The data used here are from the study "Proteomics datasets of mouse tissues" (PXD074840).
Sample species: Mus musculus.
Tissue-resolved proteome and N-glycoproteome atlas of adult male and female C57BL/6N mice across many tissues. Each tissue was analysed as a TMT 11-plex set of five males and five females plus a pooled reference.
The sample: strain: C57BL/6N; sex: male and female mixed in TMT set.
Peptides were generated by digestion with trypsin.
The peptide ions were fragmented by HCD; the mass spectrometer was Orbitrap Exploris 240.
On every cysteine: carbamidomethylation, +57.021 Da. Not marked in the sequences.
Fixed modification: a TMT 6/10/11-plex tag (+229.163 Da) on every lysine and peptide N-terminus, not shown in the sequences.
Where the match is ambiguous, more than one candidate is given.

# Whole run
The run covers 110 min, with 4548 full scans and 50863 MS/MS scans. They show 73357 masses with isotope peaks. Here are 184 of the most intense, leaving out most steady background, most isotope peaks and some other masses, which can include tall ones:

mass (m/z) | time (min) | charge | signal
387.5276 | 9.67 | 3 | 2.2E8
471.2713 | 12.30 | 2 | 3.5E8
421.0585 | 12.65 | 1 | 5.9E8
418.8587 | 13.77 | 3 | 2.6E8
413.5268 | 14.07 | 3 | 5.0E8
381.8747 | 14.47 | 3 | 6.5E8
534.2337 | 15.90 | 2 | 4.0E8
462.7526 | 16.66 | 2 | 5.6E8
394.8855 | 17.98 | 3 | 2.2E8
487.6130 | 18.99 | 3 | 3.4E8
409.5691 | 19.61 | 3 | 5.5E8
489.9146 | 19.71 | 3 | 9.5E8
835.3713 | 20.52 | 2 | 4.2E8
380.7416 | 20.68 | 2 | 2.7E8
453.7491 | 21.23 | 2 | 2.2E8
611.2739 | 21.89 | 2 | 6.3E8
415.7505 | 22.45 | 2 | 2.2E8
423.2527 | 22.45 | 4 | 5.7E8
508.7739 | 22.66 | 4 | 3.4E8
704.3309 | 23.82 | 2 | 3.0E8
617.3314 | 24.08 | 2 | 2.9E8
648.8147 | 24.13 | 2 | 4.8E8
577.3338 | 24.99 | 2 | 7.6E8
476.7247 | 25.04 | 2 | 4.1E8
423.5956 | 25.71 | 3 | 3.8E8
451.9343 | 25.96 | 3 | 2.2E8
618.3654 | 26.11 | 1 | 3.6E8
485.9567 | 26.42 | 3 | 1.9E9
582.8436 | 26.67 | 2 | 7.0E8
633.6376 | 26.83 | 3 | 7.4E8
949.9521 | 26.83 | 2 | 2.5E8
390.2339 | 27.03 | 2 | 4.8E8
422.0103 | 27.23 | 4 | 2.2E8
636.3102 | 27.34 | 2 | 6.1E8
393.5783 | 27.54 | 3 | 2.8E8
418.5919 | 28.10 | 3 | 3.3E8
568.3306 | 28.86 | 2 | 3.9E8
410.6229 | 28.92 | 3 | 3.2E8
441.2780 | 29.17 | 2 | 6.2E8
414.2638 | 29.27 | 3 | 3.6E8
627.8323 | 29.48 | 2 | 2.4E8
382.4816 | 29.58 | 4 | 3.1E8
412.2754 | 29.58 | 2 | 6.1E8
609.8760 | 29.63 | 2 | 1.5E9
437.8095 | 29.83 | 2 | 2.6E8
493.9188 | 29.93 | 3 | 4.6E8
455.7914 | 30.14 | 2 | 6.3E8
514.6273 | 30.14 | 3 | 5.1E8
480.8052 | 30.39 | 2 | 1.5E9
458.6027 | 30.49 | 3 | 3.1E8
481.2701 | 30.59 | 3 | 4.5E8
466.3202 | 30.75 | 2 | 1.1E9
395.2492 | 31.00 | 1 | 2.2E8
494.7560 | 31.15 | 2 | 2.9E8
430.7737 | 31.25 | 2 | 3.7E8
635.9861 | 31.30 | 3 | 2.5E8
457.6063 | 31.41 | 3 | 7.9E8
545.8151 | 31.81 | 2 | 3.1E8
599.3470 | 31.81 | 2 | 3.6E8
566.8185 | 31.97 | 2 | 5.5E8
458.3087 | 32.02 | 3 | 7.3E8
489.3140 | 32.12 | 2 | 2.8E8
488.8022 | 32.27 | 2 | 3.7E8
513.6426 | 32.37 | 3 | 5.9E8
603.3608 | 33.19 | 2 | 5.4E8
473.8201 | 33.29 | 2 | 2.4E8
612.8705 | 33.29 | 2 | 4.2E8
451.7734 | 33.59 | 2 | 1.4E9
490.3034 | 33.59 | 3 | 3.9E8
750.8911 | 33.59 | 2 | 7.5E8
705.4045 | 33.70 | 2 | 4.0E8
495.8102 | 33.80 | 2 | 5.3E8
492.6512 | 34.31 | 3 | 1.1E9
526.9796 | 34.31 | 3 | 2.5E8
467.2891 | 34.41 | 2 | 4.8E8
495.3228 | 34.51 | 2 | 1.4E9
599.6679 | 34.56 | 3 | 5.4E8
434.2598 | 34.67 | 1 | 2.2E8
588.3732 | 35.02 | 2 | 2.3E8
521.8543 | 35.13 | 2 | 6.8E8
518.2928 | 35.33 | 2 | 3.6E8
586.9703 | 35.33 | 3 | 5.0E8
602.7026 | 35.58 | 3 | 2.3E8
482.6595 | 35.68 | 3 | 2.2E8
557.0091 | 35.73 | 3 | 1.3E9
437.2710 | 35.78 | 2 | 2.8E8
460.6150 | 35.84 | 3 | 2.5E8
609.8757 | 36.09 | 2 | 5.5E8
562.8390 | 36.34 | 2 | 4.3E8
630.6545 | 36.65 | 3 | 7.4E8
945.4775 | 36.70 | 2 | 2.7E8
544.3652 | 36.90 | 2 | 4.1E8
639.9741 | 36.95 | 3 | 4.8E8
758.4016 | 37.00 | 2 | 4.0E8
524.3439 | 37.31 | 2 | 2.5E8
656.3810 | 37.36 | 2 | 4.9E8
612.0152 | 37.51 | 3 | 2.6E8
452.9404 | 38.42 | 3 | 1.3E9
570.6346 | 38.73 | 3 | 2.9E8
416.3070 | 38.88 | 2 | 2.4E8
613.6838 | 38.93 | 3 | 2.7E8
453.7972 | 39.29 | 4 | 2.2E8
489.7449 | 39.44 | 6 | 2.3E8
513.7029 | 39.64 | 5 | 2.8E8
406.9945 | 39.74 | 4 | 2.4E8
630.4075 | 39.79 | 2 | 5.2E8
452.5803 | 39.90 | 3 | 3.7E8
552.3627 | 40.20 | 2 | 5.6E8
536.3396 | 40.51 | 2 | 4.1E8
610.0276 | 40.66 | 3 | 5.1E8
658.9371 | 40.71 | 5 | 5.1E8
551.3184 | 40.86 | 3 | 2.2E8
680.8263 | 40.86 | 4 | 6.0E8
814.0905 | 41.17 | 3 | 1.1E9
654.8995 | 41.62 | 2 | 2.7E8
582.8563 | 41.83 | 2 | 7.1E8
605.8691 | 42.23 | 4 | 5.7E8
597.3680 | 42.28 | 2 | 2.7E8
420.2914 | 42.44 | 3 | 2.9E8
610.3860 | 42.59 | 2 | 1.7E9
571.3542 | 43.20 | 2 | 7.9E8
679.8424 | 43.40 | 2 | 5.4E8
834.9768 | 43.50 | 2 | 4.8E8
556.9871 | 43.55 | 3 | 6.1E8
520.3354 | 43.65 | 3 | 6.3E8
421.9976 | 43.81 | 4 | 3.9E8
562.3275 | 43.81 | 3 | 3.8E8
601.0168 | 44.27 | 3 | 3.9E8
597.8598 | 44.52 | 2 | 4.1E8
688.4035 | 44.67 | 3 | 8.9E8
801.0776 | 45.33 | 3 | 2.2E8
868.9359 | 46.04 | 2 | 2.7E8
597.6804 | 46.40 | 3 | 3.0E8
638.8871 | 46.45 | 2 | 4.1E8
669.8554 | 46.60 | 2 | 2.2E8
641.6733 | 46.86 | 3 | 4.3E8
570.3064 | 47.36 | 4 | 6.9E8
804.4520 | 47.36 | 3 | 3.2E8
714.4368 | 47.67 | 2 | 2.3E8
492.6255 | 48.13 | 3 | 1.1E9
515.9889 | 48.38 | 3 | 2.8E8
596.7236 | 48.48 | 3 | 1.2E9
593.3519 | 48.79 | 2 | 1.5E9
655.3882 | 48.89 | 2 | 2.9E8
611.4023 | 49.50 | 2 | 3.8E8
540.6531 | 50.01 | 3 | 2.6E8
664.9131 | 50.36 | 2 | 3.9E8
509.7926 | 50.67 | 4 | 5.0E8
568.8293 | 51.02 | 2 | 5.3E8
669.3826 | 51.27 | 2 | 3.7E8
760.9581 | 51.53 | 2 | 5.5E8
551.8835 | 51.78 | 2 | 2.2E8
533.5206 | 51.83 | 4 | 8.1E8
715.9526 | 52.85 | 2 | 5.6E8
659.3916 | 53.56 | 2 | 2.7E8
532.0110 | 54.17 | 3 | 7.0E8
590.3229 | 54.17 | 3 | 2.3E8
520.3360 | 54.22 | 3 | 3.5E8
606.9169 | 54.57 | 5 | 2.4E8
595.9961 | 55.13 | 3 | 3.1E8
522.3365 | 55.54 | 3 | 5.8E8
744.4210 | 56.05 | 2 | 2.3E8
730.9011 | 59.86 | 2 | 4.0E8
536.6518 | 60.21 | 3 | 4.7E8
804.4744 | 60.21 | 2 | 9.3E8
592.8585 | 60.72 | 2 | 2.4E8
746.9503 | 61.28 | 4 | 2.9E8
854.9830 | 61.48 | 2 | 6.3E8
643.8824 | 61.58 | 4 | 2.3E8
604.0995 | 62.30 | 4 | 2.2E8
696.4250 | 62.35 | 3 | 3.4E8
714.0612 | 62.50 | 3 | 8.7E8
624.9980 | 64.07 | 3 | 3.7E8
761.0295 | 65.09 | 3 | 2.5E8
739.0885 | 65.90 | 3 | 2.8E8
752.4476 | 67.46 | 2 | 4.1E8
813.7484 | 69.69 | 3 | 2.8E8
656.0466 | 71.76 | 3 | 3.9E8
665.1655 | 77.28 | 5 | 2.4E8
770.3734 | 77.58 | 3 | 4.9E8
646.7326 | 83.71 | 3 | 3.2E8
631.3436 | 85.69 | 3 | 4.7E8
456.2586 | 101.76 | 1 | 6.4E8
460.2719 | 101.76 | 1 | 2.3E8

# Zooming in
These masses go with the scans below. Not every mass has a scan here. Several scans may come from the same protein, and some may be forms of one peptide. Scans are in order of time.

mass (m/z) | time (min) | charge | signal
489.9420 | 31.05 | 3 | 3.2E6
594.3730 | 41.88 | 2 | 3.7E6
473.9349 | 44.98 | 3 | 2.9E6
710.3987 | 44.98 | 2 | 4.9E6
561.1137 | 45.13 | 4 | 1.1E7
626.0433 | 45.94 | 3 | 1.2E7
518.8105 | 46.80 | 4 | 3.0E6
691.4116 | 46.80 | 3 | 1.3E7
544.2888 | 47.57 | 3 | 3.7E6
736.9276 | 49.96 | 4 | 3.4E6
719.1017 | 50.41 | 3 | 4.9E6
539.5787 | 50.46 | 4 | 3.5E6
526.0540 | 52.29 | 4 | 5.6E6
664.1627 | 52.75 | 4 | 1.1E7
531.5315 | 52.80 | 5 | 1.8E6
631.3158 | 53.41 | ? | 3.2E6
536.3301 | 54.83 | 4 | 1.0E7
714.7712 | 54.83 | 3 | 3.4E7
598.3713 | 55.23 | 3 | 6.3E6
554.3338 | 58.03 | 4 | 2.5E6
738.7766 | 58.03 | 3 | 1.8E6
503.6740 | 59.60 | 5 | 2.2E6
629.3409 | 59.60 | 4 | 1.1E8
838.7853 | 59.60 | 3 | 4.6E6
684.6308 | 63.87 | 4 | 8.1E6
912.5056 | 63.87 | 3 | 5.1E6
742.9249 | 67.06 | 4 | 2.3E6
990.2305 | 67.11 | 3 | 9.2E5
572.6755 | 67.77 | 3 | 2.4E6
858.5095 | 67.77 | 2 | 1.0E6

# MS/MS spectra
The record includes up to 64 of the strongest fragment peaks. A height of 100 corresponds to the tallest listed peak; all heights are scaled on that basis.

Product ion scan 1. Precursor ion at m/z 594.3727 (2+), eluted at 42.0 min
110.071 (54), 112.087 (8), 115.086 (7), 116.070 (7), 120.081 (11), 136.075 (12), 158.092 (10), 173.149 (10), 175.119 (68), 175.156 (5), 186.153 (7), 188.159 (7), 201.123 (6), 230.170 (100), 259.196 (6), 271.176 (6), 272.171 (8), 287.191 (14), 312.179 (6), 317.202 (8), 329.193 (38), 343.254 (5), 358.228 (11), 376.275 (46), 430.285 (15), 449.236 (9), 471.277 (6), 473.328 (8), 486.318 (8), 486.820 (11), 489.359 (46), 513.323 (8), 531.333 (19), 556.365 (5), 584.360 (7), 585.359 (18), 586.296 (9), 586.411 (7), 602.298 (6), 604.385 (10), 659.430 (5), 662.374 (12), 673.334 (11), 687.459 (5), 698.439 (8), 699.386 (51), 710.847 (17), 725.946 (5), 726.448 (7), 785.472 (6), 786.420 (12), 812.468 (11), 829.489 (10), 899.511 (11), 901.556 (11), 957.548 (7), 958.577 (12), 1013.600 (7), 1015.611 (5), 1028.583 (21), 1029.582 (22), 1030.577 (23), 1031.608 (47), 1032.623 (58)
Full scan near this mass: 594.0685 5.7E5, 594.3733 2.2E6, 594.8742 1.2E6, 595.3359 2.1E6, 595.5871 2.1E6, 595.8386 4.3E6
Suggested sequence: GPSLDIK
Confidence in the match: 95%
Source protein: AHNAK nucleoprotein (Ahnak, E9Q616)
Assignments: {"230.170": "intact tag", "259.196": "a1", "287.191": "b1", "376.275": "y1", "471.277": "b3", "489.359": "y2", "556.365": "a4", "584.360": "b4", "604.385": "y3", "699.386": "b5", "812.468": "b6", "901.556": "y6"}

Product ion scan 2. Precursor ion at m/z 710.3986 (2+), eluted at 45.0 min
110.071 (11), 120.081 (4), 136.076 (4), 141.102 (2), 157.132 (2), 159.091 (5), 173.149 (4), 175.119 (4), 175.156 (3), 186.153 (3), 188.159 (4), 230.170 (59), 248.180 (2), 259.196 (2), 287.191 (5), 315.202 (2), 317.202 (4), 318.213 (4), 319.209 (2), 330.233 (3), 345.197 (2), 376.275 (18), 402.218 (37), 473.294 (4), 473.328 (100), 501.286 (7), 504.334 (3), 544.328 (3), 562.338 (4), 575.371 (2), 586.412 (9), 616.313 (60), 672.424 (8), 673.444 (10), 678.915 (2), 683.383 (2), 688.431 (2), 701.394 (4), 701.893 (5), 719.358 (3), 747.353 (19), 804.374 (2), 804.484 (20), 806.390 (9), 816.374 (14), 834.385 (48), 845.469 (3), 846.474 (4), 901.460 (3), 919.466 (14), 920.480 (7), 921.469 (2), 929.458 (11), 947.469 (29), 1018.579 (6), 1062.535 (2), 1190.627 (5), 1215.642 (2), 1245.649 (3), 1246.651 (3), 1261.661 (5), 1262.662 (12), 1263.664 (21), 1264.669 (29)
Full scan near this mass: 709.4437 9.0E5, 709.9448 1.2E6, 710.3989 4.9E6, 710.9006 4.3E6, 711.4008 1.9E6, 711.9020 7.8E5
Suggested sequence: GDVDMSLPK
Confidence in the match: 99%
Source protein: AHNAK nucleoprotein (Ahnak, E9Q616)
Assignments: {"230.170": "intact tag", "259.196": "a1", "287.191": "b1", "376.275": "y1", "402.218": "b2", "473.294": "a3", "473.328": "y2", "501.286": "b3", "586.412": "y3", "616.313": "b4", "673.444": "y4", "701.394": "p-H2O 2+", "701.893": "p-H2O 2+ M+1", "719.358": "a5", "747.353": "b5", "804.484": "y5", "806.390": "a6", "816.374": "b6-H2O", "834.385": "b6", "929.458": "b7-H2O", "947.469": "b7", "1018.579": "y7"}

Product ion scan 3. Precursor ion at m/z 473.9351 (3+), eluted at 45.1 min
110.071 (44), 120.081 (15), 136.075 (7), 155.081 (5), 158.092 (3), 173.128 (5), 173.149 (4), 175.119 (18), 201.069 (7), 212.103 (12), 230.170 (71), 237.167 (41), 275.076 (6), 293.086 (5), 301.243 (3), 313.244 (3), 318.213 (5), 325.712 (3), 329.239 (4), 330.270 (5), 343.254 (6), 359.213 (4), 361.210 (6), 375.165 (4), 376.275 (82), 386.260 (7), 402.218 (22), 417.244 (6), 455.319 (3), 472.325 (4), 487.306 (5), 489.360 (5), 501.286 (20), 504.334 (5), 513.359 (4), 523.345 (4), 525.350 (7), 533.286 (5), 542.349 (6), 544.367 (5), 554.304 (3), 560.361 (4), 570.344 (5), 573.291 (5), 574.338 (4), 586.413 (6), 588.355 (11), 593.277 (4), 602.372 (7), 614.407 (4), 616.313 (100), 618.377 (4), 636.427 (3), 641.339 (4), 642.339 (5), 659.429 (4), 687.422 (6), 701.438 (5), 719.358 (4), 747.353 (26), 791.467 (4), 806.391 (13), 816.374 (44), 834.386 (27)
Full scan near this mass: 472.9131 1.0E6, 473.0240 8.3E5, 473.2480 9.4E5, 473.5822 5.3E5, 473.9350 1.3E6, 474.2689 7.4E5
The same neutral mass as scan 2, in a different charge state and at about the same time. The peaks in common include that scan's b2, b3, b4, b5, b6, y1 and y3.
Suggested sequence: GDVDMSLPK
Confidence in the match: 99%
Source protein: AHNAK nucleoprotein (Ahnak, E9Q616)
Assignments: {"230.170": "intact tag", "237.167": "y2 2+", "376.275": "y1", "402.218": "b2", "455.319": "y2-H2O", "501.286": "b3", "586.413": "y3", "616.313": "b4", "719.358": "a5", "747.353": "b5", "806.391": "a6", "816.374": "b6-H2O", "834.386": "b6"}

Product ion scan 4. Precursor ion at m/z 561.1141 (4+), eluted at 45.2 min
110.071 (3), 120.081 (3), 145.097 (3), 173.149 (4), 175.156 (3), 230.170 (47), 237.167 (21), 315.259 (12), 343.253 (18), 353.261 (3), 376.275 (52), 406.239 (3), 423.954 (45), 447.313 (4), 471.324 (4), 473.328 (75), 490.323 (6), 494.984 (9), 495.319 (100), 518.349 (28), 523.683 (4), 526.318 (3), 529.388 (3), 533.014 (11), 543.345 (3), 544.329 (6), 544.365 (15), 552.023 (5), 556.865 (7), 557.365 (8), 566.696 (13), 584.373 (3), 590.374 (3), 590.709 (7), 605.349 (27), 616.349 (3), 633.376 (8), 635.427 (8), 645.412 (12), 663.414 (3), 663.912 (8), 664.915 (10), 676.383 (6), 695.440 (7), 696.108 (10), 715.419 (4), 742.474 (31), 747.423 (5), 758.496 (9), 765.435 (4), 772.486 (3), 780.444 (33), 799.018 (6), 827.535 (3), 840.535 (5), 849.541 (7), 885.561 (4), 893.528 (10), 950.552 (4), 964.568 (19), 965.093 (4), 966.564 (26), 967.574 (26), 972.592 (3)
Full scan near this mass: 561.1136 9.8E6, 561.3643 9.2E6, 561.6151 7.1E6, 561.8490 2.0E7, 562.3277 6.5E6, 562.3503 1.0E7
Suggested sequence: LKKPDVDITAPK
Confidence in the match: 99%
Source protein: AHNAK nucleoprotein (Ahnak, E9Q616)
Assignments: {"230.170": "intact tag", "237.167": "y2 2+", "315.259": "a1", "343.253": "b1", "353.261": "b3 3+", "376.275": "y1", "423.954": "b5 3+", "473.328": "y2", "495.319": "b7 3+", "529.388": "b3 2+", "533.014": "b8 3+", "544.365": "y3", "566.696": "b9 3+", "590.374": "b10 3+", "635.427": "b5 2+", "645.412": "y4", "742.474": "b7 2+", "758.496": "y5", "799.018": "b8 2+", "840.535": "b9-H2O 2+", "849.541": "b9 2+", "972.592": "y7"}

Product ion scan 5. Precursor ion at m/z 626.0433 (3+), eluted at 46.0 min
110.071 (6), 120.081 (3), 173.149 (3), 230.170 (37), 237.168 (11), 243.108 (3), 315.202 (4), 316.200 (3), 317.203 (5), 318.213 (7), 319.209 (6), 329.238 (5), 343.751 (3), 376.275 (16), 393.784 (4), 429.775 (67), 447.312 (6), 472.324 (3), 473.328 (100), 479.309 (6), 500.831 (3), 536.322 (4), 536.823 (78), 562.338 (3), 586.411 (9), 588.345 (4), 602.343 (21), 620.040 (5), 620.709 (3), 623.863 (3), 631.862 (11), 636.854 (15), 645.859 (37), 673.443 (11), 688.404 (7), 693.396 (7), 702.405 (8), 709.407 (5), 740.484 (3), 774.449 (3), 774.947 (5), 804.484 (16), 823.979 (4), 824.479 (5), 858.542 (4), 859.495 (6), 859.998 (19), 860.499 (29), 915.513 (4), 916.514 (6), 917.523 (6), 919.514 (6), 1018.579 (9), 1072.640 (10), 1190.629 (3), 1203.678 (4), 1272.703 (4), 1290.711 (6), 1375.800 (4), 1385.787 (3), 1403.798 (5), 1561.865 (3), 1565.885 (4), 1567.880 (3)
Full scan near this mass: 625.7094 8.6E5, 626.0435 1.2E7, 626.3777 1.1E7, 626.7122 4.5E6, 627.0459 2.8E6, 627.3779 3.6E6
Relative to scan 3, this peptide measures about 456.32 Da heavier. Shared peaks include scan 3's y1, y2 2+ and y3. Moved by the same mass: that scan's b2 to 858.542 (b4 here), b4 to 1072.640 (b6 here), b5 to 1203.678 (b7 here), b6 to 1290.711 (b8 here).
Suggested sequence: VKGDVDMSLPK
Confidence in the match: 99%
Source protein: AHNAK nucleoprotein (Ahnak, E9Q616)
Assignments: {"230.170": "intact tag", "237.168": "y2 2+", "329.238": "b1", "343.751": "b2 2+", "376.275": "y1", "429.775": "b4 2+", "473.328": "y2", "479.309": "b5 2+", "536.823": "b6 2+", "586.411": "y3", "602.343": "b7 2+", "620.040": "p-H2O 3+", "636.854": "b8-H2O 2+", "645.859": "b8 2+", "673.443": "y4", "693.396": "b9-H2O 2+", "702.405": "b9 2+", "774.449": "y10 2+", "774.947": "y10 2+ M+1", "804.484": "y5", "858.542": "b4", "919.514": "y6", "1018.579": "y7", "1072.640": "b6", "1190.629": "y9", "1203.678": "b7", "1272.703": "b8-H2O", "1290.711": "b8", "1375.800": "a9", "1385.787": "b9-H2O", "1403.798": "b9"}

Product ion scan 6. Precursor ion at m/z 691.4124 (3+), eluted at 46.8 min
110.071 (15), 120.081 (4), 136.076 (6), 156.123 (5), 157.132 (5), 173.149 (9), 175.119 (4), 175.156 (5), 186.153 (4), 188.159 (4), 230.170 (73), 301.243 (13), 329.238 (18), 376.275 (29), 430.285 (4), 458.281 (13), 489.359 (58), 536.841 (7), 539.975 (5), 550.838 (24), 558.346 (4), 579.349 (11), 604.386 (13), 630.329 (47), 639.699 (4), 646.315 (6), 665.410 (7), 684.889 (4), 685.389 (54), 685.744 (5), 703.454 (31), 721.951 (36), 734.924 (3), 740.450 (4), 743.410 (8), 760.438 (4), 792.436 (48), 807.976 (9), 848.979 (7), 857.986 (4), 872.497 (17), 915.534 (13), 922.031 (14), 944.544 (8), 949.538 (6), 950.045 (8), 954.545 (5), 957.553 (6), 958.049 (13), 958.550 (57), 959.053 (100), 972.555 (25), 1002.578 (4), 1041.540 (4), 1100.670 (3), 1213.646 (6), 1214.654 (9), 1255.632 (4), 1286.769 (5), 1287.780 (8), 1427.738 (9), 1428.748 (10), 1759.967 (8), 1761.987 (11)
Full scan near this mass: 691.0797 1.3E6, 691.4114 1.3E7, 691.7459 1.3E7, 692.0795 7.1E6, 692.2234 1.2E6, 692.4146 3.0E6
Suggested sequence: VEGDLKGPDVDIK
Confidence in the match: 99%
Source protein: AHNAK nucleoprotein (Ahnak, E9Q616)
Assignments: {"230.170": "intact tag", "301.243": "a1", "329.238": "b1", "376.275": "y1", "430.285": "a2", "458.281": "b2", "489.359": "y2", "550.838": "b6 2+", "579.349": "b7 2+", "604.386": "y3", "630.329": "b4", "665.410": "y8 2+", "685.389": "b9 2+", "703.454": "y4", "721.951": "y9 2+", "734.924": "b10 2+", "743.410": "b5", "792.436": "b11 2+", "807.976": "y11 2+", "848.979": "b12 2+", "872.497": "y12 2+", "915.534": "y6", "954.545": "y7-H2O", "972.555": "y7", "1100.670": "b6"}

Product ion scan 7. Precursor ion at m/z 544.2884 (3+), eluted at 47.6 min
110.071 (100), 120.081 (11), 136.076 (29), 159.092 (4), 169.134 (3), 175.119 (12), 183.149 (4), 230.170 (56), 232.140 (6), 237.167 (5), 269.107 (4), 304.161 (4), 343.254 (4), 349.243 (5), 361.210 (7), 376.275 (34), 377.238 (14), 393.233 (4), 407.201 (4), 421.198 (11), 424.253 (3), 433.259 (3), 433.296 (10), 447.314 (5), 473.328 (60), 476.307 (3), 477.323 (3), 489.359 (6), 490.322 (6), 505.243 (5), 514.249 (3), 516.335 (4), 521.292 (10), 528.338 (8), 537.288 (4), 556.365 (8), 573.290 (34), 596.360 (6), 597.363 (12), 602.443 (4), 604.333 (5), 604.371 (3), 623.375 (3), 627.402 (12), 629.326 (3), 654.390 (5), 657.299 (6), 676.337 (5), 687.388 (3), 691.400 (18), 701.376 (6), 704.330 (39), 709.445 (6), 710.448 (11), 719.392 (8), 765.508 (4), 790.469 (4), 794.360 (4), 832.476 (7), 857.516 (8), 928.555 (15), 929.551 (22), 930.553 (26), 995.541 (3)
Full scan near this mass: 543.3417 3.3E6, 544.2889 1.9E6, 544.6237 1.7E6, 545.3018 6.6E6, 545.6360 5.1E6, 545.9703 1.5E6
Suggested sequence: MPDMHVSMPK
Confidence in the match: 99%
Source protein: AHNAK nucleoprotein (Ahnak, E9Q616)
Assignments: {"110.071": "imm(H)", "230.170": "intact tag", "237.167": "y2 2+", "269.107": "MH internal", "361.210": "b1", "376.275": "y1", "421.198": "b5 2+", "473.328": "y2", "505.243": "b7-H2O 2+", "514.249": "b7 2+", "573.290": "b3", "604.371": "y3", "676.337": "a4", "691.400": "y4", "704.330": "b4", "790.469": "y5"}

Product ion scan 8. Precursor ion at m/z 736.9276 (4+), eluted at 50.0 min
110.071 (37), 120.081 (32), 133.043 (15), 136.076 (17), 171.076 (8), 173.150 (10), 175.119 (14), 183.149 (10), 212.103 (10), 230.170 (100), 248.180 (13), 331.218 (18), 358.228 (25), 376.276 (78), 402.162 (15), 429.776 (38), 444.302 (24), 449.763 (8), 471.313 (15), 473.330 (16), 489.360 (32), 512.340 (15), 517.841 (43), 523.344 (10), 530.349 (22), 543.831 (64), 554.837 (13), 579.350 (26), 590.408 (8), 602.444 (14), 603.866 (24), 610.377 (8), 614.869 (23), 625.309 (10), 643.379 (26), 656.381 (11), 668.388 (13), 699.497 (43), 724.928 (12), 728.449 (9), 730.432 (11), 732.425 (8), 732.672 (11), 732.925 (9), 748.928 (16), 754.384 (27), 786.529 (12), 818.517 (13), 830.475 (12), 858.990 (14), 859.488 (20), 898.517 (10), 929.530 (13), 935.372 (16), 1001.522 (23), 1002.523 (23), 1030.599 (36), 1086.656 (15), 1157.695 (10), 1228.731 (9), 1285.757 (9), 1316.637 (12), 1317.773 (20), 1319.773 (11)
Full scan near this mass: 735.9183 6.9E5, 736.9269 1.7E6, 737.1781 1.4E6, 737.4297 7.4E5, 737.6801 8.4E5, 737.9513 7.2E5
Suggested sequence: VKGDLDAAGPNLEGDFKGPK
Confidence in the match: 99%
Source protein: AHNAK nucleoprotein (Ahnak, E9Q616)
Assignments: {"120.081": "imm(F)", "212.103": "PN internal", "230.170": "intact tag", "376.276": "y1", "429.776": "b4 2+", "473.330": "y2", "512.340": "y3-H2O", "517.841": "y5 2+", "530.349": "y3", "543.831": "b6 2+", "579.350": "b7 2+", "603.866": "y7 2+", "614.869": "b8 2+", "643.379": "b9 2+", "668.388": "y8 2+", "724.928": "y9 2+", "732.425": "p-H2O 4+", "732.672": "p-NH3 4+", "732.925": "p-NH3 4+ M+1", "748.928": "b11 2+", "830.475": "y11 2+", "858.990": "y12 2+", "859.488": "y12 2+ M+1", "1086.656": "b6", "1157.695": "b7", "1228.731": "b8", "1285.757": "b9"}

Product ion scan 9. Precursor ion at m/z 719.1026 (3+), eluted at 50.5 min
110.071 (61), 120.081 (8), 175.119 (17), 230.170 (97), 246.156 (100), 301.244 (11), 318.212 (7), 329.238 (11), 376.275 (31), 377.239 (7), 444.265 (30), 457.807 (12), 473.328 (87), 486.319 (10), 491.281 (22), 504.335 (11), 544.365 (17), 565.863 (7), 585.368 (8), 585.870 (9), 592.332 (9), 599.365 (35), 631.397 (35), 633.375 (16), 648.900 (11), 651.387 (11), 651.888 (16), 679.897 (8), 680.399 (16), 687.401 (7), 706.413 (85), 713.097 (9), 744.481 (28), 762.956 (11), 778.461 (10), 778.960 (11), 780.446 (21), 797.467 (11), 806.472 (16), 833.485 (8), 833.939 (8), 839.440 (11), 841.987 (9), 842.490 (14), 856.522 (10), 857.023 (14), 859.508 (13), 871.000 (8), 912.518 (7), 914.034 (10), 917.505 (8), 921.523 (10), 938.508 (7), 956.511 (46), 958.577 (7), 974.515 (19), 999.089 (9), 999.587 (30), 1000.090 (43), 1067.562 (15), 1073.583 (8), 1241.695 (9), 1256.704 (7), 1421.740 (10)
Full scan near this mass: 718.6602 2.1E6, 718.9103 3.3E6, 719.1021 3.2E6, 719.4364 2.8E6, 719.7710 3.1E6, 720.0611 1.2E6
Suggested sequence: VDLKGPEVDISAPK
Confidence in the match: 99%
Source protein: AHNAK nucleoprotein (Ahnak, E9Q616)
Assignments: {"230.170": "intact tag", "301.244": "a1", "329.238": "b1", "376.275": "y1", "444.265": "b2", "457.807": "b4 2+", "473.328": "y2", "486.319": "b5 2+", "544.365": "y3", "599.365": "b7 2+", "631.397": "y4", "648.900": "b8 2+", "706.413": "b9 2+", "713.097": "p-H2O 3+", "744.481": "y5", "762.956": "b10 2+", "797.467": "b11-H2O 2+", "806.472": "b11 2+", "841.987": "b12 2+", "842.490": "b12 2+ M+1", "856.522": "y12 2+", "857.023": "y12 2+ M+1", "859.508": "y6", "914.034": "y13 2+", "958.577": "y7", "1241.695": "y10"}

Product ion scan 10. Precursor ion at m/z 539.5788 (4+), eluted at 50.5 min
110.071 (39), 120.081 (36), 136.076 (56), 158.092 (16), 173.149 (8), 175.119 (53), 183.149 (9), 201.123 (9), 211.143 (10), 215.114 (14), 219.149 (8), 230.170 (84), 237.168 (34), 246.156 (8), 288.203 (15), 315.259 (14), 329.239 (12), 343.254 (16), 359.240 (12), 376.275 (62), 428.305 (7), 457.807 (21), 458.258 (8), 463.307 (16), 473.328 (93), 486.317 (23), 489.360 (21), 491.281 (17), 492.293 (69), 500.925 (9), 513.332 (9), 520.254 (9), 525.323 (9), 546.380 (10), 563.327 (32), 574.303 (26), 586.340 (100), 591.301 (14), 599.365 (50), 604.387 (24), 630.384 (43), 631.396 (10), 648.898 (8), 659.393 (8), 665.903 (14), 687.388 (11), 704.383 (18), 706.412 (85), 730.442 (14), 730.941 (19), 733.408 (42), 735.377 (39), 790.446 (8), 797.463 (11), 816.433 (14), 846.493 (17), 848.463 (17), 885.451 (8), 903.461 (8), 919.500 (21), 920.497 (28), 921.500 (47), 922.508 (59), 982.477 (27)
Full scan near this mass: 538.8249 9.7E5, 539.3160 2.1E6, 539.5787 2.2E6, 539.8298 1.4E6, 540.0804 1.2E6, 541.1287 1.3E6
Same neutral mass as scan 9, at another charge and at about the same time. Shared peaks include scan 9's b4 2+, b5 2+, b7 2+, b8 2+, b9 2+, y1, y2 and y4.
Suggested sequence: VDLKGPEVDISAPK
Confidence in the match: 99%
Source protein: AHNAK nucleoprotein (Ahnak, E9Q616)
Assignments: {"230.170": "intact tag", "237.168": "y2 2+", "329.239": "b1", "376.275": "y1", "457.807": "b4 2+", "473.328": "y2", "486.317": "b5 2+", "599.365": "b7 2+", "631.396": "y4", "648.898": "b8 2+", "706.412": "b9 2+", "797.463": "b11-H2O 2+"}
Another precursor seems to contribute: IGADFLGR/2 at m/z 539.32, with y1 175.119, y4 492.293, b4 586.340, b5 733.408, y7 735.377, b6 846.493

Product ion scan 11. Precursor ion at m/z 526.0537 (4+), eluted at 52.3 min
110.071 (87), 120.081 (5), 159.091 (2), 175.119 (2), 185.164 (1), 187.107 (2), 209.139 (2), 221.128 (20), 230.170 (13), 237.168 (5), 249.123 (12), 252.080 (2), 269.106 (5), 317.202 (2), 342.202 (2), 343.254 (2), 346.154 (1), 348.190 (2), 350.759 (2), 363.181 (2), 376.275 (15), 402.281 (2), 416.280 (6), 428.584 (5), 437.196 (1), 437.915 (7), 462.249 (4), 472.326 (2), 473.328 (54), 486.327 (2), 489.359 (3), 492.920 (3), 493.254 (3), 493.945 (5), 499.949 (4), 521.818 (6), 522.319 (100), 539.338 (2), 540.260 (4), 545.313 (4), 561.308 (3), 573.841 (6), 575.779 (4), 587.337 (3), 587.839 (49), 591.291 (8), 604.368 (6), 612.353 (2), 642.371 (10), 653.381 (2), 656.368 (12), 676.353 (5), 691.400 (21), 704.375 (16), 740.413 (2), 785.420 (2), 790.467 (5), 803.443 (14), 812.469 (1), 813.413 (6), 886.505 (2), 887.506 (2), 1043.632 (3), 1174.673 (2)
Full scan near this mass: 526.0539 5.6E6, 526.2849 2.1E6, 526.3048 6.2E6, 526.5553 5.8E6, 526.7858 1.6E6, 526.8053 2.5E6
Relative to scan 7, the neutral mass is about 470.34 Da heavier. Shared peaks include scan 7's y1, y2, y2 2+, y3, y4 and y5. Shifted by that mass, divided by the ion's charge: scan 7's b3 to 1043.632 (b5 here), b4 to 1174.673 (b6 here), b5 2+ to 656.368 (b7 2+ here).
Suggested sequence: LKMPDMHVSMPK
Confidence in the match: 99%
Source protein: AHNAK nucleoprotein (Ahnak, E9Q616)
Assignments: {"110.071": "imm(H)", "187.107": "VS internal", "230.170": "intact tag", "237.168": "y2 2+", "269.106": "MH internal", "343.254": "b1", "350.759": "b2 2+", "376.275": "y1", "416.280": "b3 2+", "437.915": "b7 3+", "473.328": "y2", "499.949": "b9 3+", "522.319": "b5 2+", "587.337": "y3-NH3", "587.839": "b6 2+", "604.368": "y3", "656.368": "b7 2+", "691.400": "y4", "740.413": "b9-H2O 2+", "790.467": "y5", "1043.632": "b5", "1174.673": "b6"}

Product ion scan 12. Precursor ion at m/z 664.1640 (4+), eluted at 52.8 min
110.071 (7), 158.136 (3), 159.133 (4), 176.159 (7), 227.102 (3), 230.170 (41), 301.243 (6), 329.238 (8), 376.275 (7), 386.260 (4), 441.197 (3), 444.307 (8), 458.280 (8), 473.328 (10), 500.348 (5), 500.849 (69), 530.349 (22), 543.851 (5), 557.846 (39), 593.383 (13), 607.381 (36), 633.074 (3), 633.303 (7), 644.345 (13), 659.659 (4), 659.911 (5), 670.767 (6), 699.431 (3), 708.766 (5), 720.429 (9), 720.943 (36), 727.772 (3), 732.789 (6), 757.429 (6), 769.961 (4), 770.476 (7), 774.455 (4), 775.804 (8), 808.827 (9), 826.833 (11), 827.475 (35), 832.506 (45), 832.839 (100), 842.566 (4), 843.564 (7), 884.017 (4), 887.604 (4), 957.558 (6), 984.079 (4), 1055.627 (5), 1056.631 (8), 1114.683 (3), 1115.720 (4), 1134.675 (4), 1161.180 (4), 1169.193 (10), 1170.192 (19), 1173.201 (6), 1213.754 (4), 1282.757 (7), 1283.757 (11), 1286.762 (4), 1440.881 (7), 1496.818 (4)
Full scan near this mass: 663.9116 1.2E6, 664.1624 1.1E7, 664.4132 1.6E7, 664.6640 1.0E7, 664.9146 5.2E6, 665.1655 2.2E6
Suggested sequence: VEGEIKVPEVDIKGPK
Confidence in the match: 99%
Source protein: AHNAK nucleoprotein (Ahnak, E9Q616)
Assignments: {"227.102": "PE internal", "230.170": "intact tag", "301.243": "a1", "329.238": "b1", "376.275": "y1", "441.197": "PEVD internal", "444.307": "y4 2+", "458.280": "b2", "473.328": "y2", "500.849": "y5 2+", "530.349": "y3", "557.846": "b6 2+", "607.381": "b7 2+", "633.074": "y11 3+", "644.345": "b4", "659.659": "p-H2O 4+", "659.911": "p-NH3 4+", "670.767": "y12 3+", "708.766": "b13 3+", "720.429": "b9 2+", "720.943": "y9 2+", "727.772": "b14 3+", "732.789": "y14 3+", "757.429": "b5", "769.961": "b10 2+", "770.476": "y10 2+", "775.804": "y15 3+", "827.475": "b11 2+", "884.017": "b12 2+", "887.604": "y4", "1114.683": "b6", "1115.720": "y6", "1213.754": "b7", "1440.881": "y9"}

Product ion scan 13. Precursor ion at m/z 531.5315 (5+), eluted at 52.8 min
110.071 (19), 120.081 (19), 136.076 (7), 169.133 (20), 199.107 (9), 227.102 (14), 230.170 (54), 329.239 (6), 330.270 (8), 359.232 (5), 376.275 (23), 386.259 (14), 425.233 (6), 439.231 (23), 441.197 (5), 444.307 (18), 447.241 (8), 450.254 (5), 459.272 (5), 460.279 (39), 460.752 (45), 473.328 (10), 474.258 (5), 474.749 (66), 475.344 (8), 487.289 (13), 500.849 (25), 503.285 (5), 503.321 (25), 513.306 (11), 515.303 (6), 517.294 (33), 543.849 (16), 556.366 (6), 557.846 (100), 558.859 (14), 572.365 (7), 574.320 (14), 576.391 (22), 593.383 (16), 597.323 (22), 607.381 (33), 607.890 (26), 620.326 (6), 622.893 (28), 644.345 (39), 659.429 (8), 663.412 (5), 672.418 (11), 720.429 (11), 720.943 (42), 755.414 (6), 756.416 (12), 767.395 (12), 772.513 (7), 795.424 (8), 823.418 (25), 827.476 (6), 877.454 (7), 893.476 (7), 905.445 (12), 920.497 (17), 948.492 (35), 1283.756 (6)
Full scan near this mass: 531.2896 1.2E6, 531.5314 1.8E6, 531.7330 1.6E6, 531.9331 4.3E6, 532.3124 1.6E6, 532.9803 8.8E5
The same neutral mass as scan 12, in a different charge state and at about the same time. Shared peaks include that scan's b7 2+, b9 2+, b11 2+, y1, y2, y4 2+, y5 2+ and y9 2+.
Suggested sequence: VEGEIKVPEVDIKGPK
Confidence in the match: 98%
Source protein: AHNAK nucleoprotein (Ahnak, E9Q616)
Assignments: {"230.170": "intact tag", "329.239": "b1", "376.275": "y1", "441.197": "PEVD internal", "444.307": "y4 2+", "473.328": "y2", "500.849": "y5 2+", "515.303": "b3", "557.846": "b6 2+", "607.381": "b7 2+", "644.345": "b4", "663.412": "y8-H2O 2+", "672.418": "y8 2+", "720.429": "b9 2+", "720.943": "y9 2+", "827.476": "b11 2+"}

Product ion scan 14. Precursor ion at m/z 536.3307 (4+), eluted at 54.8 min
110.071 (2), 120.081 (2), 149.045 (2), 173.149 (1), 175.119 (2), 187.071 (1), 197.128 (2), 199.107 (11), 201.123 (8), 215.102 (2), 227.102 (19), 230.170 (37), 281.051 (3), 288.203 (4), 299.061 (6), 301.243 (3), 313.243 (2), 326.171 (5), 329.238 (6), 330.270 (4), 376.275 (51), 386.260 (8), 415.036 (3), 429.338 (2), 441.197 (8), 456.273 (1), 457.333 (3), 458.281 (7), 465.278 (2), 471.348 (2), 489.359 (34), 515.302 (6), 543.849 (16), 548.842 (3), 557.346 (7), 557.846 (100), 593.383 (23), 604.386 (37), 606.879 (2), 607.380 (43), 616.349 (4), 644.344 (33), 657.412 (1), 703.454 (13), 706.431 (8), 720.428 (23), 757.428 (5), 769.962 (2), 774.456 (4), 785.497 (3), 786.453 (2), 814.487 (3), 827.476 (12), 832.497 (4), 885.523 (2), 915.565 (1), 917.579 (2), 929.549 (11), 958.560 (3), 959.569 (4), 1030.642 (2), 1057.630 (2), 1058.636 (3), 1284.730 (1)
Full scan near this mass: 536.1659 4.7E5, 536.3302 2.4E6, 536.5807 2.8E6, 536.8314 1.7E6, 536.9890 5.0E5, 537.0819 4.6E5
Against scan 13, this peptide measures about 511.33 Da lighter. Recurring here: that scan's b1, b3, b4, b6 2+, b7 2+, b9 2+, b11 2+ and y1. Moved by the same mass, divided by the ion's charge: that scan's y9 2+ to 465.278 (y6 2+ here).
Suggested sequence: VEGEIKVPEVDIK
Confidence in the match: 99%
Source protein: AHNAK nucleoprotein (Ahnak, E9Q616)
Assignments: {"187.071": "EG internal", "197.128": "VP internal", "199.107": "PE-CO internal", "215.102": "VD internal", "227.102": "PE internal", "230.170": "intact tag", "301.243": "a1", "326.171": "VPE internal", "329.238": "b1", "376.275": "y1", "429.338": "KV-CO internal", "441.197": "PEVD internal", "456.273": "y6-H2O 2+", "457.333": "KV internal", "458.281": "b2", "465.278": "y6 2+", "471.348": "y2-H2O", "489.359": "y2", "515.302": "b3", "548.842": "b6-H2O 2+", "557.846": "b6 2+", "604.386": "y3", "607.380": "b7 2+", "616.349": "a4", "644.344": "b4", "657.412": "GEIK internal", "703.454": "y4", "720.428": "b9 2+", "757.428": "b5", "769.962": "b10 2+", "814.487": "y5-H2O", "827.476": "b11 2+", "832.497": "y5", "929.549": "y6"}

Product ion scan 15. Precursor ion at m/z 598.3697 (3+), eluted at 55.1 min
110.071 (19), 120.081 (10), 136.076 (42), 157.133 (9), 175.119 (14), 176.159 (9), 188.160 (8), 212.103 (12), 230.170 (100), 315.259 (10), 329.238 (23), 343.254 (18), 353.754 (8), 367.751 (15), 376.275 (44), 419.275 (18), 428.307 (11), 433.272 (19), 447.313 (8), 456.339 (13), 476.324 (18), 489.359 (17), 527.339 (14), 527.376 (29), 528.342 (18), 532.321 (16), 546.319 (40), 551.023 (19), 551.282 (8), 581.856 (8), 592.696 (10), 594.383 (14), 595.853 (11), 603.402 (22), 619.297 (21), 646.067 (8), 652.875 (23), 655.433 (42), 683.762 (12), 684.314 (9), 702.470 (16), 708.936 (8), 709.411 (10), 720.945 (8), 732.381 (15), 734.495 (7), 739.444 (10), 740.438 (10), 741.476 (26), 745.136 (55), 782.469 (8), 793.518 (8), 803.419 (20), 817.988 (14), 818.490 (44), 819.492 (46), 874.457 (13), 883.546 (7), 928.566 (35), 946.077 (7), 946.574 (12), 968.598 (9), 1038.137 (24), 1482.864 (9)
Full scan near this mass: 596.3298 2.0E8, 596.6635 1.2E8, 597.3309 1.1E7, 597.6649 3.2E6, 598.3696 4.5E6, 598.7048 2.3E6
Suggested sequence: FKMPEVNIK
Confidence in the match: 99%
Source protein: AHNAK nucleoprotein (Ahnak, E9Q616)
Assignments: {"120.081": "imm(F)", "230.170": "intact tag", "367.751": "b2 2+", "376.275": "y1", "433.272": "b3 2+", "489.359": "y2", "546.319": "b5 2+", "592.696": "p-NH3 3+", "595.853": "b6 2+", "603.402": "y3", "652.875": "b7 2+", "702.470": "y4", "708.936": "y8 2+", "709.411": "b8 2+", "734.495": "b2", "928.566": "y6"}

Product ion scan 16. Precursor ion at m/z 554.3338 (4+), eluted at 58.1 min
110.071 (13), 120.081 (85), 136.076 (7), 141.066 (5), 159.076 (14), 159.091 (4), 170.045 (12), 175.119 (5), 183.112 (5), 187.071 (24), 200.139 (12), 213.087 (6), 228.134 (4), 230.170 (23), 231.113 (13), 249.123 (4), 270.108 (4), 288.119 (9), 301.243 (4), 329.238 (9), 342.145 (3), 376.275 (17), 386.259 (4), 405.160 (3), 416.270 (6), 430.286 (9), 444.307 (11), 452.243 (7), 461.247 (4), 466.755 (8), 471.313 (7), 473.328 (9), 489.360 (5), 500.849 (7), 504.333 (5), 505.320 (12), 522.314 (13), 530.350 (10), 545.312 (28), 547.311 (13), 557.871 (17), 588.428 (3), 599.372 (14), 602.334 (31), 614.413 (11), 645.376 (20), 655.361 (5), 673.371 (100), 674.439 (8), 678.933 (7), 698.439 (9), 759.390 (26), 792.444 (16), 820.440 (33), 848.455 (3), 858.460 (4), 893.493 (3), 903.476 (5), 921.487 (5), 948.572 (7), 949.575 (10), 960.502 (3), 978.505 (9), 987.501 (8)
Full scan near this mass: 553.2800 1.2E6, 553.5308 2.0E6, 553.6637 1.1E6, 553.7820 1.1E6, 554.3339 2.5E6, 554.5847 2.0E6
Suggested sequence: VSMPDVELNLKGPK
Confidence in the match: 99%
Source protein: AHNAK nucleoprotein (Ahnak, E9Q616)
Assignments: {"230.170": "intact tag", "301.243": "a1", "329.238": "b1", "376.275": "y1", "416.270": "b2", "444.307": "y4 2+", "473.328": "y2", "500.849": "y5 2+", "530.350": "y3", "547.311": "b3", "557.871": "y6 2+", "614.413": "y7 2+", "678.933": "y8 2+", "759.390": "b5", "858.460": "b6", "987.501": "b7"}

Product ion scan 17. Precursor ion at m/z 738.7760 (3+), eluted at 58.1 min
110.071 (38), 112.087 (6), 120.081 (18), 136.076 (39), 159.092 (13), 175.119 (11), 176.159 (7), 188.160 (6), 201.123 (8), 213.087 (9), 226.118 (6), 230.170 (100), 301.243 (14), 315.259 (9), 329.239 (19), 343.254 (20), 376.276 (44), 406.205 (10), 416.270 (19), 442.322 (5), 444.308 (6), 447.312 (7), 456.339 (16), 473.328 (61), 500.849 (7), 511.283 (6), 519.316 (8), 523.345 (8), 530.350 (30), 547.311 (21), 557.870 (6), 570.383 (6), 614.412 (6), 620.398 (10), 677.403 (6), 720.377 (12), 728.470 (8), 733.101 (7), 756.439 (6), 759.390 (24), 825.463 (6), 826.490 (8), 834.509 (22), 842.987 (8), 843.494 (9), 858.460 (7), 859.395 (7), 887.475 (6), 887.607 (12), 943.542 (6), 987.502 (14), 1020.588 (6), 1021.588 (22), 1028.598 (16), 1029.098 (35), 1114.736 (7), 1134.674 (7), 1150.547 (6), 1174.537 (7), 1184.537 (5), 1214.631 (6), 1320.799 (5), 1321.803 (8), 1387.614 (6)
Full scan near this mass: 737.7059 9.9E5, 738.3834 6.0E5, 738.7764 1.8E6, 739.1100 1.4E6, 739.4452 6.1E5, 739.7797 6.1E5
Same neutral mass as scan 16, in a different charge state and at about the same time. Recurring here: that scan's b7, y1, y2, y3, y4 2+, y5 2+, y6 2+ and y7 2+.
Suggested sequence: VSMPDVELNLKGPK
Confidence in the match: 99%
Source protein: AHNAK nucleoprotein (Ahnak, E9Q616)
Assignments: {"213.087": "PD internal", "230.170": "intact tag", "301.243": "a1", "329.239": "b1", "376.276": "y1", "416.270": "b2", "444.308": "y4 2+", "473.328": "y2", "500.849": "y5 2+", "519.316": "a3", "530.350": "y3", "547.311": "b3", "557.870": "y6 2+", "614.412": "y7 2+", "728.470": "y9 2+", "733.101": "p-NH3 3+", "759.390": "b5", "834.509": "y11 2+", "842.987": "b11 2+", "843.494": "b11 2+ M+1", "858.460": "b6", "887.607": "y4", "943.542": "y13 2+", "987.502": "b7", "1114.736": "y6", "1214.631": "b9"}

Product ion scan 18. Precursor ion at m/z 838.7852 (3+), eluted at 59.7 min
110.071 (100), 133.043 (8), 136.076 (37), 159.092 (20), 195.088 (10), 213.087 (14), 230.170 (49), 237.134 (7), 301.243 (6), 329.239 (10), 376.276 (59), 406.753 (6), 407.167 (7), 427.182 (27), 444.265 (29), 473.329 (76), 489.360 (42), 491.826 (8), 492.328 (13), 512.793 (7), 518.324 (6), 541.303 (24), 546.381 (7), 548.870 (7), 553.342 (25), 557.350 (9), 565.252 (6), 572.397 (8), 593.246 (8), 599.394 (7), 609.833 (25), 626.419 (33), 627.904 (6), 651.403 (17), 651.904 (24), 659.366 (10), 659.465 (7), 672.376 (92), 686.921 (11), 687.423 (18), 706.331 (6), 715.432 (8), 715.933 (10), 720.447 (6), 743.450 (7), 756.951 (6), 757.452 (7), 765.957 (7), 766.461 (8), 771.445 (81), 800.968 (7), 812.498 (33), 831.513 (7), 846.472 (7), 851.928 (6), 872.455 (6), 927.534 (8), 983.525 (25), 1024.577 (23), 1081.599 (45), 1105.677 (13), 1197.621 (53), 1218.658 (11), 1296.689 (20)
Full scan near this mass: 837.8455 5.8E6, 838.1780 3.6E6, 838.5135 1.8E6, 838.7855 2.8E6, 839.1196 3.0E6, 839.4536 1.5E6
Suggested sequence: VDIDVPDVDVHGPDWHLK
Confidence in the match: 99%
Source protein: AHNAK nucleoprotein (Ahnak, E9Q616)
Assignments: {"110.071": "imm(H)", "159.092": "imm(W)", "195.088": "HG internal", "213.087": "PD internal", "230.170": "intact tag", "237.134": "VH internal", "301.243": "a1", "329.239": "b1", "376.276": "y1", "406.753": "y4 2+", "407.167": "HGPD internal", "427.182": "DVPD internal", "444.265": "b2", "489.360": "y2", "512.793": "y6 2+", "541.303": "y7 2+", "557.350": "b3", "609.833": "y8 2+", "626.419": "y3", "659.366": "y9 2+", "672.376": "b4", "743.450": "a5", "771.445": "b5", "812.498": "y4", "851.928": "b14 2+", "872.455": "y13 2+", "983.525": "b7", "1024.577": "y6", "1081.599": "y7", "1197.621": "b9", "1218.658": "y8", "1296.689": "b10"}

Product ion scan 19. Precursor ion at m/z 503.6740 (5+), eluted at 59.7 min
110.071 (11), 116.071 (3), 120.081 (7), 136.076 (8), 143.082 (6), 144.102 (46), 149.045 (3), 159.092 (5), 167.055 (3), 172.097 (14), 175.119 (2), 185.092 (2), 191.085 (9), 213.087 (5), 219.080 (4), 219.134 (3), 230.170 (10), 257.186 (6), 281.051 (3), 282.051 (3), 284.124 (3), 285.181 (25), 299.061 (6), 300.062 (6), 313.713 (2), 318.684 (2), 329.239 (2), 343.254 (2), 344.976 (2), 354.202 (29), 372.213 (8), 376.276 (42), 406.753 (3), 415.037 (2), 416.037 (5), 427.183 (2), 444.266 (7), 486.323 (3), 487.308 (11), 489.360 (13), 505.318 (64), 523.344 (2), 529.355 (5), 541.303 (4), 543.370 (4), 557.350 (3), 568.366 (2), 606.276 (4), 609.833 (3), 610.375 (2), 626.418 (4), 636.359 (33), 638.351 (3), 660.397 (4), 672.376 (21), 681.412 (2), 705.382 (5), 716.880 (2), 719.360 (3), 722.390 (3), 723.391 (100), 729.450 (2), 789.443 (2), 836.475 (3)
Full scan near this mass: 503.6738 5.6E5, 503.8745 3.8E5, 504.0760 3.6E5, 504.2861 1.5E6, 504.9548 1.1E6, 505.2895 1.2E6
Same neutral mass as scan 18, in a different charge state and at about the same time. Shared peaks include scan 18's b3, b4, y1, y2, y3, y4 2+, y7 2+ and y8 2+.
Suggested sequence: VDIDVPDVDVHGPDWHLK
Confidence in the match: 99%
Source protein: AHNAK nucleoprotein (Ahnak, E9Q616)
Assignments: {"110.071": "imm(H)", "159.092": "imm(W)", "230.170": "intact tag", "313.713": "y3 2+", "329.239": "b1", "376.276": "y1", "406.753": "y4 2+", "427.183": "DVPD internal", "444.266": "b2", "489.360": "y2", "529.355": "a3", "541.303": "y7 2+", "557.350": "b3", "609.833": "y8 2+", "626.418": "y3", "672.376": "b4", "716.880": "y10 2+"}

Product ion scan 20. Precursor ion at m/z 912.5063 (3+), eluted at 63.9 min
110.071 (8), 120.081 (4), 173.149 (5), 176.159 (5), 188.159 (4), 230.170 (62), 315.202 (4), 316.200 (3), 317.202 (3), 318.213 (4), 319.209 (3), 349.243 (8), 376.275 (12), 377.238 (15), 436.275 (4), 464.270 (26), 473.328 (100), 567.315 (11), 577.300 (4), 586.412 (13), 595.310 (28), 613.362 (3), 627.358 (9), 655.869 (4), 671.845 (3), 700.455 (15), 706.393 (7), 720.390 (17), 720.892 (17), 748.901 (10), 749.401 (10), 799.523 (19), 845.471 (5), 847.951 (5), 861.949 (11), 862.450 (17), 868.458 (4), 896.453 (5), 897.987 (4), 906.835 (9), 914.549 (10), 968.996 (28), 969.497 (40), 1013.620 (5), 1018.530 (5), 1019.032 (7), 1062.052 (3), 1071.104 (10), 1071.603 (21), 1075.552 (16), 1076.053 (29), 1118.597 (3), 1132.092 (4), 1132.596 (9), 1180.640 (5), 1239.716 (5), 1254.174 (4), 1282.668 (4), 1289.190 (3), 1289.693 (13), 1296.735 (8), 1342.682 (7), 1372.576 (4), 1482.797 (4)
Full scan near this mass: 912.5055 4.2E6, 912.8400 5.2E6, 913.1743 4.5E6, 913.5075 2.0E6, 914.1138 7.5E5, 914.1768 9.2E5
Suggested sequence: FSMPGFKGEGPEVDVNLPK
Confidence in the match: 99%
Source protein: AHNAK nucleoprotein (Ahnak, E9Q616)
Assignments: {"120.081": "imm(F)", "230.170": "intact tag", "349.243": "a1", "376.275": "y1", "377.238": "b1", "436.275": "a2", "464.270": "b2", "473.328": "y2", "567.315": "a3", "577.300": "b3-H2O", "586.412": "y3", "595.310": "b3", "627.358": "b7 2+", "655.869": "b8 2+", "700.455": "y4", "720.390": "b9 2+", "720.892": "b9 2+ M+1", "748.901": "b10 2+", "749.401": "b10 2+ M+1", "799.523": "y5", "845.471": "PGFKGE internal", "861.949": "b12 2+", "862.450": "b12 2+ M+1", "868.458": "a6", "896.453": "b6", "906.835": "p-NH3 3+", "914.549": "y6", "968.996": "b14 2+", "969.497": "b14 2+ M+1", "1013.620": "y7", "1018.530": "b15 2+", "1019.032": "b15 2+ M+1", "1071.104": "y16 2+", "1071.603": "y16 2+ M+1", "1075.552": "b16 2+", "1076.053": "b16 2+ M+1", "1132.092": "b17 2+", "1132.596": "b17 2+ M+1", "1239.716": "y9", "1296.735": "y10", "1482.797": "y12"}

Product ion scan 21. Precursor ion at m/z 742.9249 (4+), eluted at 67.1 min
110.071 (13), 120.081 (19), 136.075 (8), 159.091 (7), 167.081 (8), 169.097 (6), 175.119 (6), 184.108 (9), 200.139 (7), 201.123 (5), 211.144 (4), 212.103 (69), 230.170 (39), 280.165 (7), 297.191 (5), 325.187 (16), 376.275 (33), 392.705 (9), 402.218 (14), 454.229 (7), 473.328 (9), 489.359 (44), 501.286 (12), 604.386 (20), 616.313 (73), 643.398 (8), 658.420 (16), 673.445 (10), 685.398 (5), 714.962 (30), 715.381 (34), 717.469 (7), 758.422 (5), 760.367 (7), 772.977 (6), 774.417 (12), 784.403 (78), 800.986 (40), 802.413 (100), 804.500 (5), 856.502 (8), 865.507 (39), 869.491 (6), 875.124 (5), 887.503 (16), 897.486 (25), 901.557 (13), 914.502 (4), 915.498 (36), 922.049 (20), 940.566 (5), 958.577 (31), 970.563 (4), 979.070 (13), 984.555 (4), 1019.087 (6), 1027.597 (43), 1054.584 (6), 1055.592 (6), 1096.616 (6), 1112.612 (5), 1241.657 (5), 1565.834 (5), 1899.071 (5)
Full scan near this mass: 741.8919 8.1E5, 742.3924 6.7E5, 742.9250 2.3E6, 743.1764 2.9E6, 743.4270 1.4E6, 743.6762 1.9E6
Relative to scan 1, this peptide measures about 1780.94 Da heavier. The peaks in common include scan 1's y1, y2, y3 and y6.
Suggested sequence: GDVDVSIPNIEGDLKGPSLDIK
Confidence in the match: 99%
Source protein: AHNAK nucleoprotein (Ahnak, E9Q616)
Assignments: {"184.108": "PN-CO internal", "201.123": "SI internal", "211.144": "IP internal", "212.103": "PN internal", "230.170": "intact tag", "325.187": "IPN internal", "376.275": "y1", "402.218": "b2", "454.229": "PNIE internal", "489.359": "y2", "501.286": "b3", "604.386": "y3", "616.313": "b4", "643.398": "GDLK internal", "658.420": "y8 2+", "685.398": "y15 3+", "714.962": "y9 2+", "715.381": "b5", "717.469": "y4", "774.417": "a6", "784.403": "b6-H2O", "800.986": "y11 2+", "802.413": "b6", "804.500": "y5", "865.507": "y12 2+", "887.503": "a7", "897.486": "b7-H2O", "901.557": "y6", "915.498": "b7", "922.049": "y13 2+", "940.566": "y7-H2O", "958.577": "y7", "970.563": "y14-NH3 2+", "979.070": "y14 2+", "1019.087": "y15-NH3 2+", "1027.597": "y15 2+"}

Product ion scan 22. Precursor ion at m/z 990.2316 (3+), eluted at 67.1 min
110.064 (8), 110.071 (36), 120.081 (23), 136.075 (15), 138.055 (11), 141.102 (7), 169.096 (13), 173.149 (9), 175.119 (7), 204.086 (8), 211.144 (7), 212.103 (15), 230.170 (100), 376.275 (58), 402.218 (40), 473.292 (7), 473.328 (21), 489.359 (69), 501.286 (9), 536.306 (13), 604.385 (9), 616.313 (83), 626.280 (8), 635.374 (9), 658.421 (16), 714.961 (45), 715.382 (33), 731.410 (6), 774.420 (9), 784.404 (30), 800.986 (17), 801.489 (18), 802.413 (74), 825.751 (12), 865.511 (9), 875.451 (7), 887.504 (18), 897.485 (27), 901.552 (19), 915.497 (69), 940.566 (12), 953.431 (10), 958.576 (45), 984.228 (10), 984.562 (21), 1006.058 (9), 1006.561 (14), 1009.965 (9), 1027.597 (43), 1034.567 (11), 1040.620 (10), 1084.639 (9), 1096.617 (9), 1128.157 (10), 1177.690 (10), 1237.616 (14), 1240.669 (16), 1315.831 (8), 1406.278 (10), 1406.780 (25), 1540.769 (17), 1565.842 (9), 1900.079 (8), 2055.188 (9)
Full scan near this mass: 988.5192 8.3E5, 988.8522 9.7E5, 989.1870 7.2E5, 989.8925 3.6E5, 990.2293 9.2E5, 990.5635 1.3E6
Same neutral mass as scan 21, in a different charge state and at about the same time. Shared peaks include that scan's y3, y6, y7, y8 2+, y9 2+, y11 2+, y12 2+ and y15 2+.
Suggested sequence: GDVDVSIPNIEGDLKGPSLDIK
Confidence in the match: 99%
Source protein: AHNAK nucleoprotein (Ahnak, E9Q616)
Assignments: {"211.144": "IP internal", "212.103": "PN internal", "230.170": "intact tag", "376.275": "y1", "402.218": "b2", "473.292": "a3", "489.359": "y2", "501.286": "b3", "604.385": "y3", "616.313": "b4", "626.280": "PNIEGD internal", "658.421": "y8 2+", "714.961": "y9 2+", "715.382": "b5", "774.420": "a6", "784.404": "b6-H2O", "800.986": "y11 2+", "801.489": "y11 2+ M+1", "802.413": "b6", "865.511": "y12 2+", "887.504": "a7", "897.485": "b7-H2O", "901.552": "y6", "915.497": "b7", "940.566": "y7-H2O", "958.576": "y7", "984.228": "p-H2O 3+", "984.562": "p-NH3 3+", "1006.058": "b15 2+", "1006.561": "b15 2+ M+1", "1027.597": "y15 2+", "1034.567": "b16 2+", "1240.669": "b20 2+", "1315.831": "y8", "1540.769": "b13"}

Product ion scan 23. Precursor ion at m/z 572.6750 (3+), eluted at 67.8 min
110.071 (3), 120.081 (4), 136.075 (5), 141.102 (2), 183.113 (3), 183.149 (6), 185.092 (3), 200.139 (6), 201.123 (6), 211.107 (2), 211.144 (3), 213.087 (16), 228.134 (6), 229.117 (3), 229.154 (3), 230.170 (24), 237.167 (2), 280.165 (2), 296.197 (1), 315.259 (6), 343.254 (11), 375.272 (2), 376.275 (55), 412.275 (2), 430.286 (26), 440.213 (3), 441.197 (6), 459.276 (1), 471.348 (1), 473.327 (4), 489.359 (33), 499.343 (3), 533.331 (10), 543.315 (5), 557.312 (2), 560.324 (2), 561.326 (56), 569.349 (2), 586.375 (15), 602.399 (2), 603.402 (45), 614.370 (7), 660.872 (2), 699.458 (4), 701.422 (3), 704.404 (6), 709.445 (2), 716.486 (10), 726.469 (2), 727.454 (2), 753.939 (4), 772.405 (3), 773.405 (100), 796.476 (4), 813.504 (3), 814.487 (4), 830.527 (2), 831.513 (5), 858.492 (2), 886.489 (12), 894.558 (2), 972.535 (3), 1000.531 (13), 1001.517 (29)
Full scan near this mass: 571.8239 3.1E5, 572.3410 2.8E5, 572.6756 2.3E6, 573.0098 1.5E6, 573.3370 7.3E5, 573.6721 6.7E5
Suggested sequence: ISMPDLNLNLK
Confidence in the match: 99%
Source protein: AHNAK nucleoprotein (Ahnak, E9Q616)
Assignments: {"185.092": "PD-CO internal", "200.139": "LN-CO internal", "201.123": "DL-CO internal", "213.087": "PD internal", "228.134": "LN internal", "229.117": "DL internal", "230.170": "intact tag", "315.259": "a1", "343.254": "b1", "376.275": "y1", "412.275": "b2-H2O", "430.286": "b2", "440.213": "PDLN internal", "471.348": "y2-H2O", "489.359": "y2", "533.331": "a3", "543.315": "b3-H2O", "561.326": "b3", "569.349": "y8-H2O 2+", "586.375": "y3-NH3", "603.402": "y3", "699.458": "y4-NH3", "716.486": "y4", "773.405": "b5", "813.504": "y5-NH3", "830.527": "y5", "858.492": "a6", "886.489": "b6", "972.535": "a7", "1000.531": "b7"}

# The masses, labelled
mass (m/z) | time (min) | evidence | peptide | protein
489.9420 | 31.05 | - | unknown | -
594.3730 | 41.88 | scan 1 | GPSLDIK | Ahnak
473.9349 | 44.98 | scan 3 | GDVDMSLPK | Ahnak
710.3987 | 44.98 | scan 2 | GDVDMSLPK | Ahnak
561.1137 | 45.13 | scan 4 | LKKPDVDITAPK | Ahnak
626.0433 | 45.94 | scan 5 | VKGDVDMSLPK | Ahnak
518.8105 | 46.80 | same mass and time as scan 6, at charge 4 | VEGDLKGPDVDIK | Ahnak
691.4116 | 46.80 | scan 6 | VEGDLKGPDVDIK | Ahnak
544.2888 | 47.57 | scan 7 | MPDMHVSMPK | Ahnak
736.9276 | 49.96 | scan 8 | VKGDLDAAGPNLEGDFKGPK | Ahnak
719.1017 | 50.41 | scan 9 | VDLKGPEVDISAPK | Ahnak
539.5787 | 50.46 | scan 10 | VDLKGPEVDISAPK | Ahnak
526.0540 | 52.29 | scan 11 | LKMPDMHVSMPK | Ahnak
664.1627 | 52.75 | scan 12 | VEGEIKVPEVDIKGPK | Ahnak
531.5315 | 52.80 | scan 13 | VEGEIKVPEVDIKGPK | Ahnak
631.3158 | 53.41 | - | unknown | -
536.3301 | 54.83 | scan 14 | VEGEIKVPEVDIK | Ahnak
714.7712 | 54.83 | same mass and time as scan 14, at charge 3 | VEGEIKVPEVDIK | Ahnak
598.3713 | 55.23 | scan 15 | FKMPEVNIK | Ahnak
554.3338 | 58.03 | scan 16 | VSMPDVELNLKGPK | Ahnak
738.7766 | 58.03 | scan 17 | VSMPDVELNLKGPK | Ahnak
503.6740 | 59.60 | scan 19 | VDIDVPDVDVHGPDWHLK | Ahnak
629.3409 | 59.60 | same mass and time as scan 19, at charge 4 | VDIDVPDVDVHGPDWHLK | Ahnak
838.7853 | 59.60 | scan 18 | VDIDVPDVDVHGPDWHLK | Ahnak
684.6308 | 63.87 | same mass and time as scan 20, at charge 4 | FSMPGFKGEGPEVDVNLPK | Ahnak
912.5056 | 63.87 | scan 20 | FSMPGFKGEGPEVDVNLPK | Ahnak
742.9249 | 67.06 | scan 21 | GDVDVSIPNIEGDLKGPSLDIK | Ahnak
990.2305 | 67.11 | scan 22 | GDVDVSIPNIEGDLKGPSLDIK | Ahnak
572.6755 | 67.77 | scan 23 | ISMPDLNLNLK | Ahnak
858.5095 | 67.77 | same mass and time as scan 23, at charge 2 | ISMPDLNLNLK | Ahnak

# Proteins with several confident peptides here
- Scans 1, 2, 3, 4, 5, 6, 7, 8, 9, 10, 11, 12, 13, 14, 15, 16, 17, 18, 19, 20, 21, 22 and 23: 17 peptides of AHNAK nucleoprotein (Ahnak, E9Q616). These scans cover residues 2590-2623, 2716-2728, 2833-2843, 2886-2904, 2935-2943, 2947-2957, 2963-2984, 3009-3020, 3055-3068, 3101-3112 and 3143-3176 of its 5656 residues.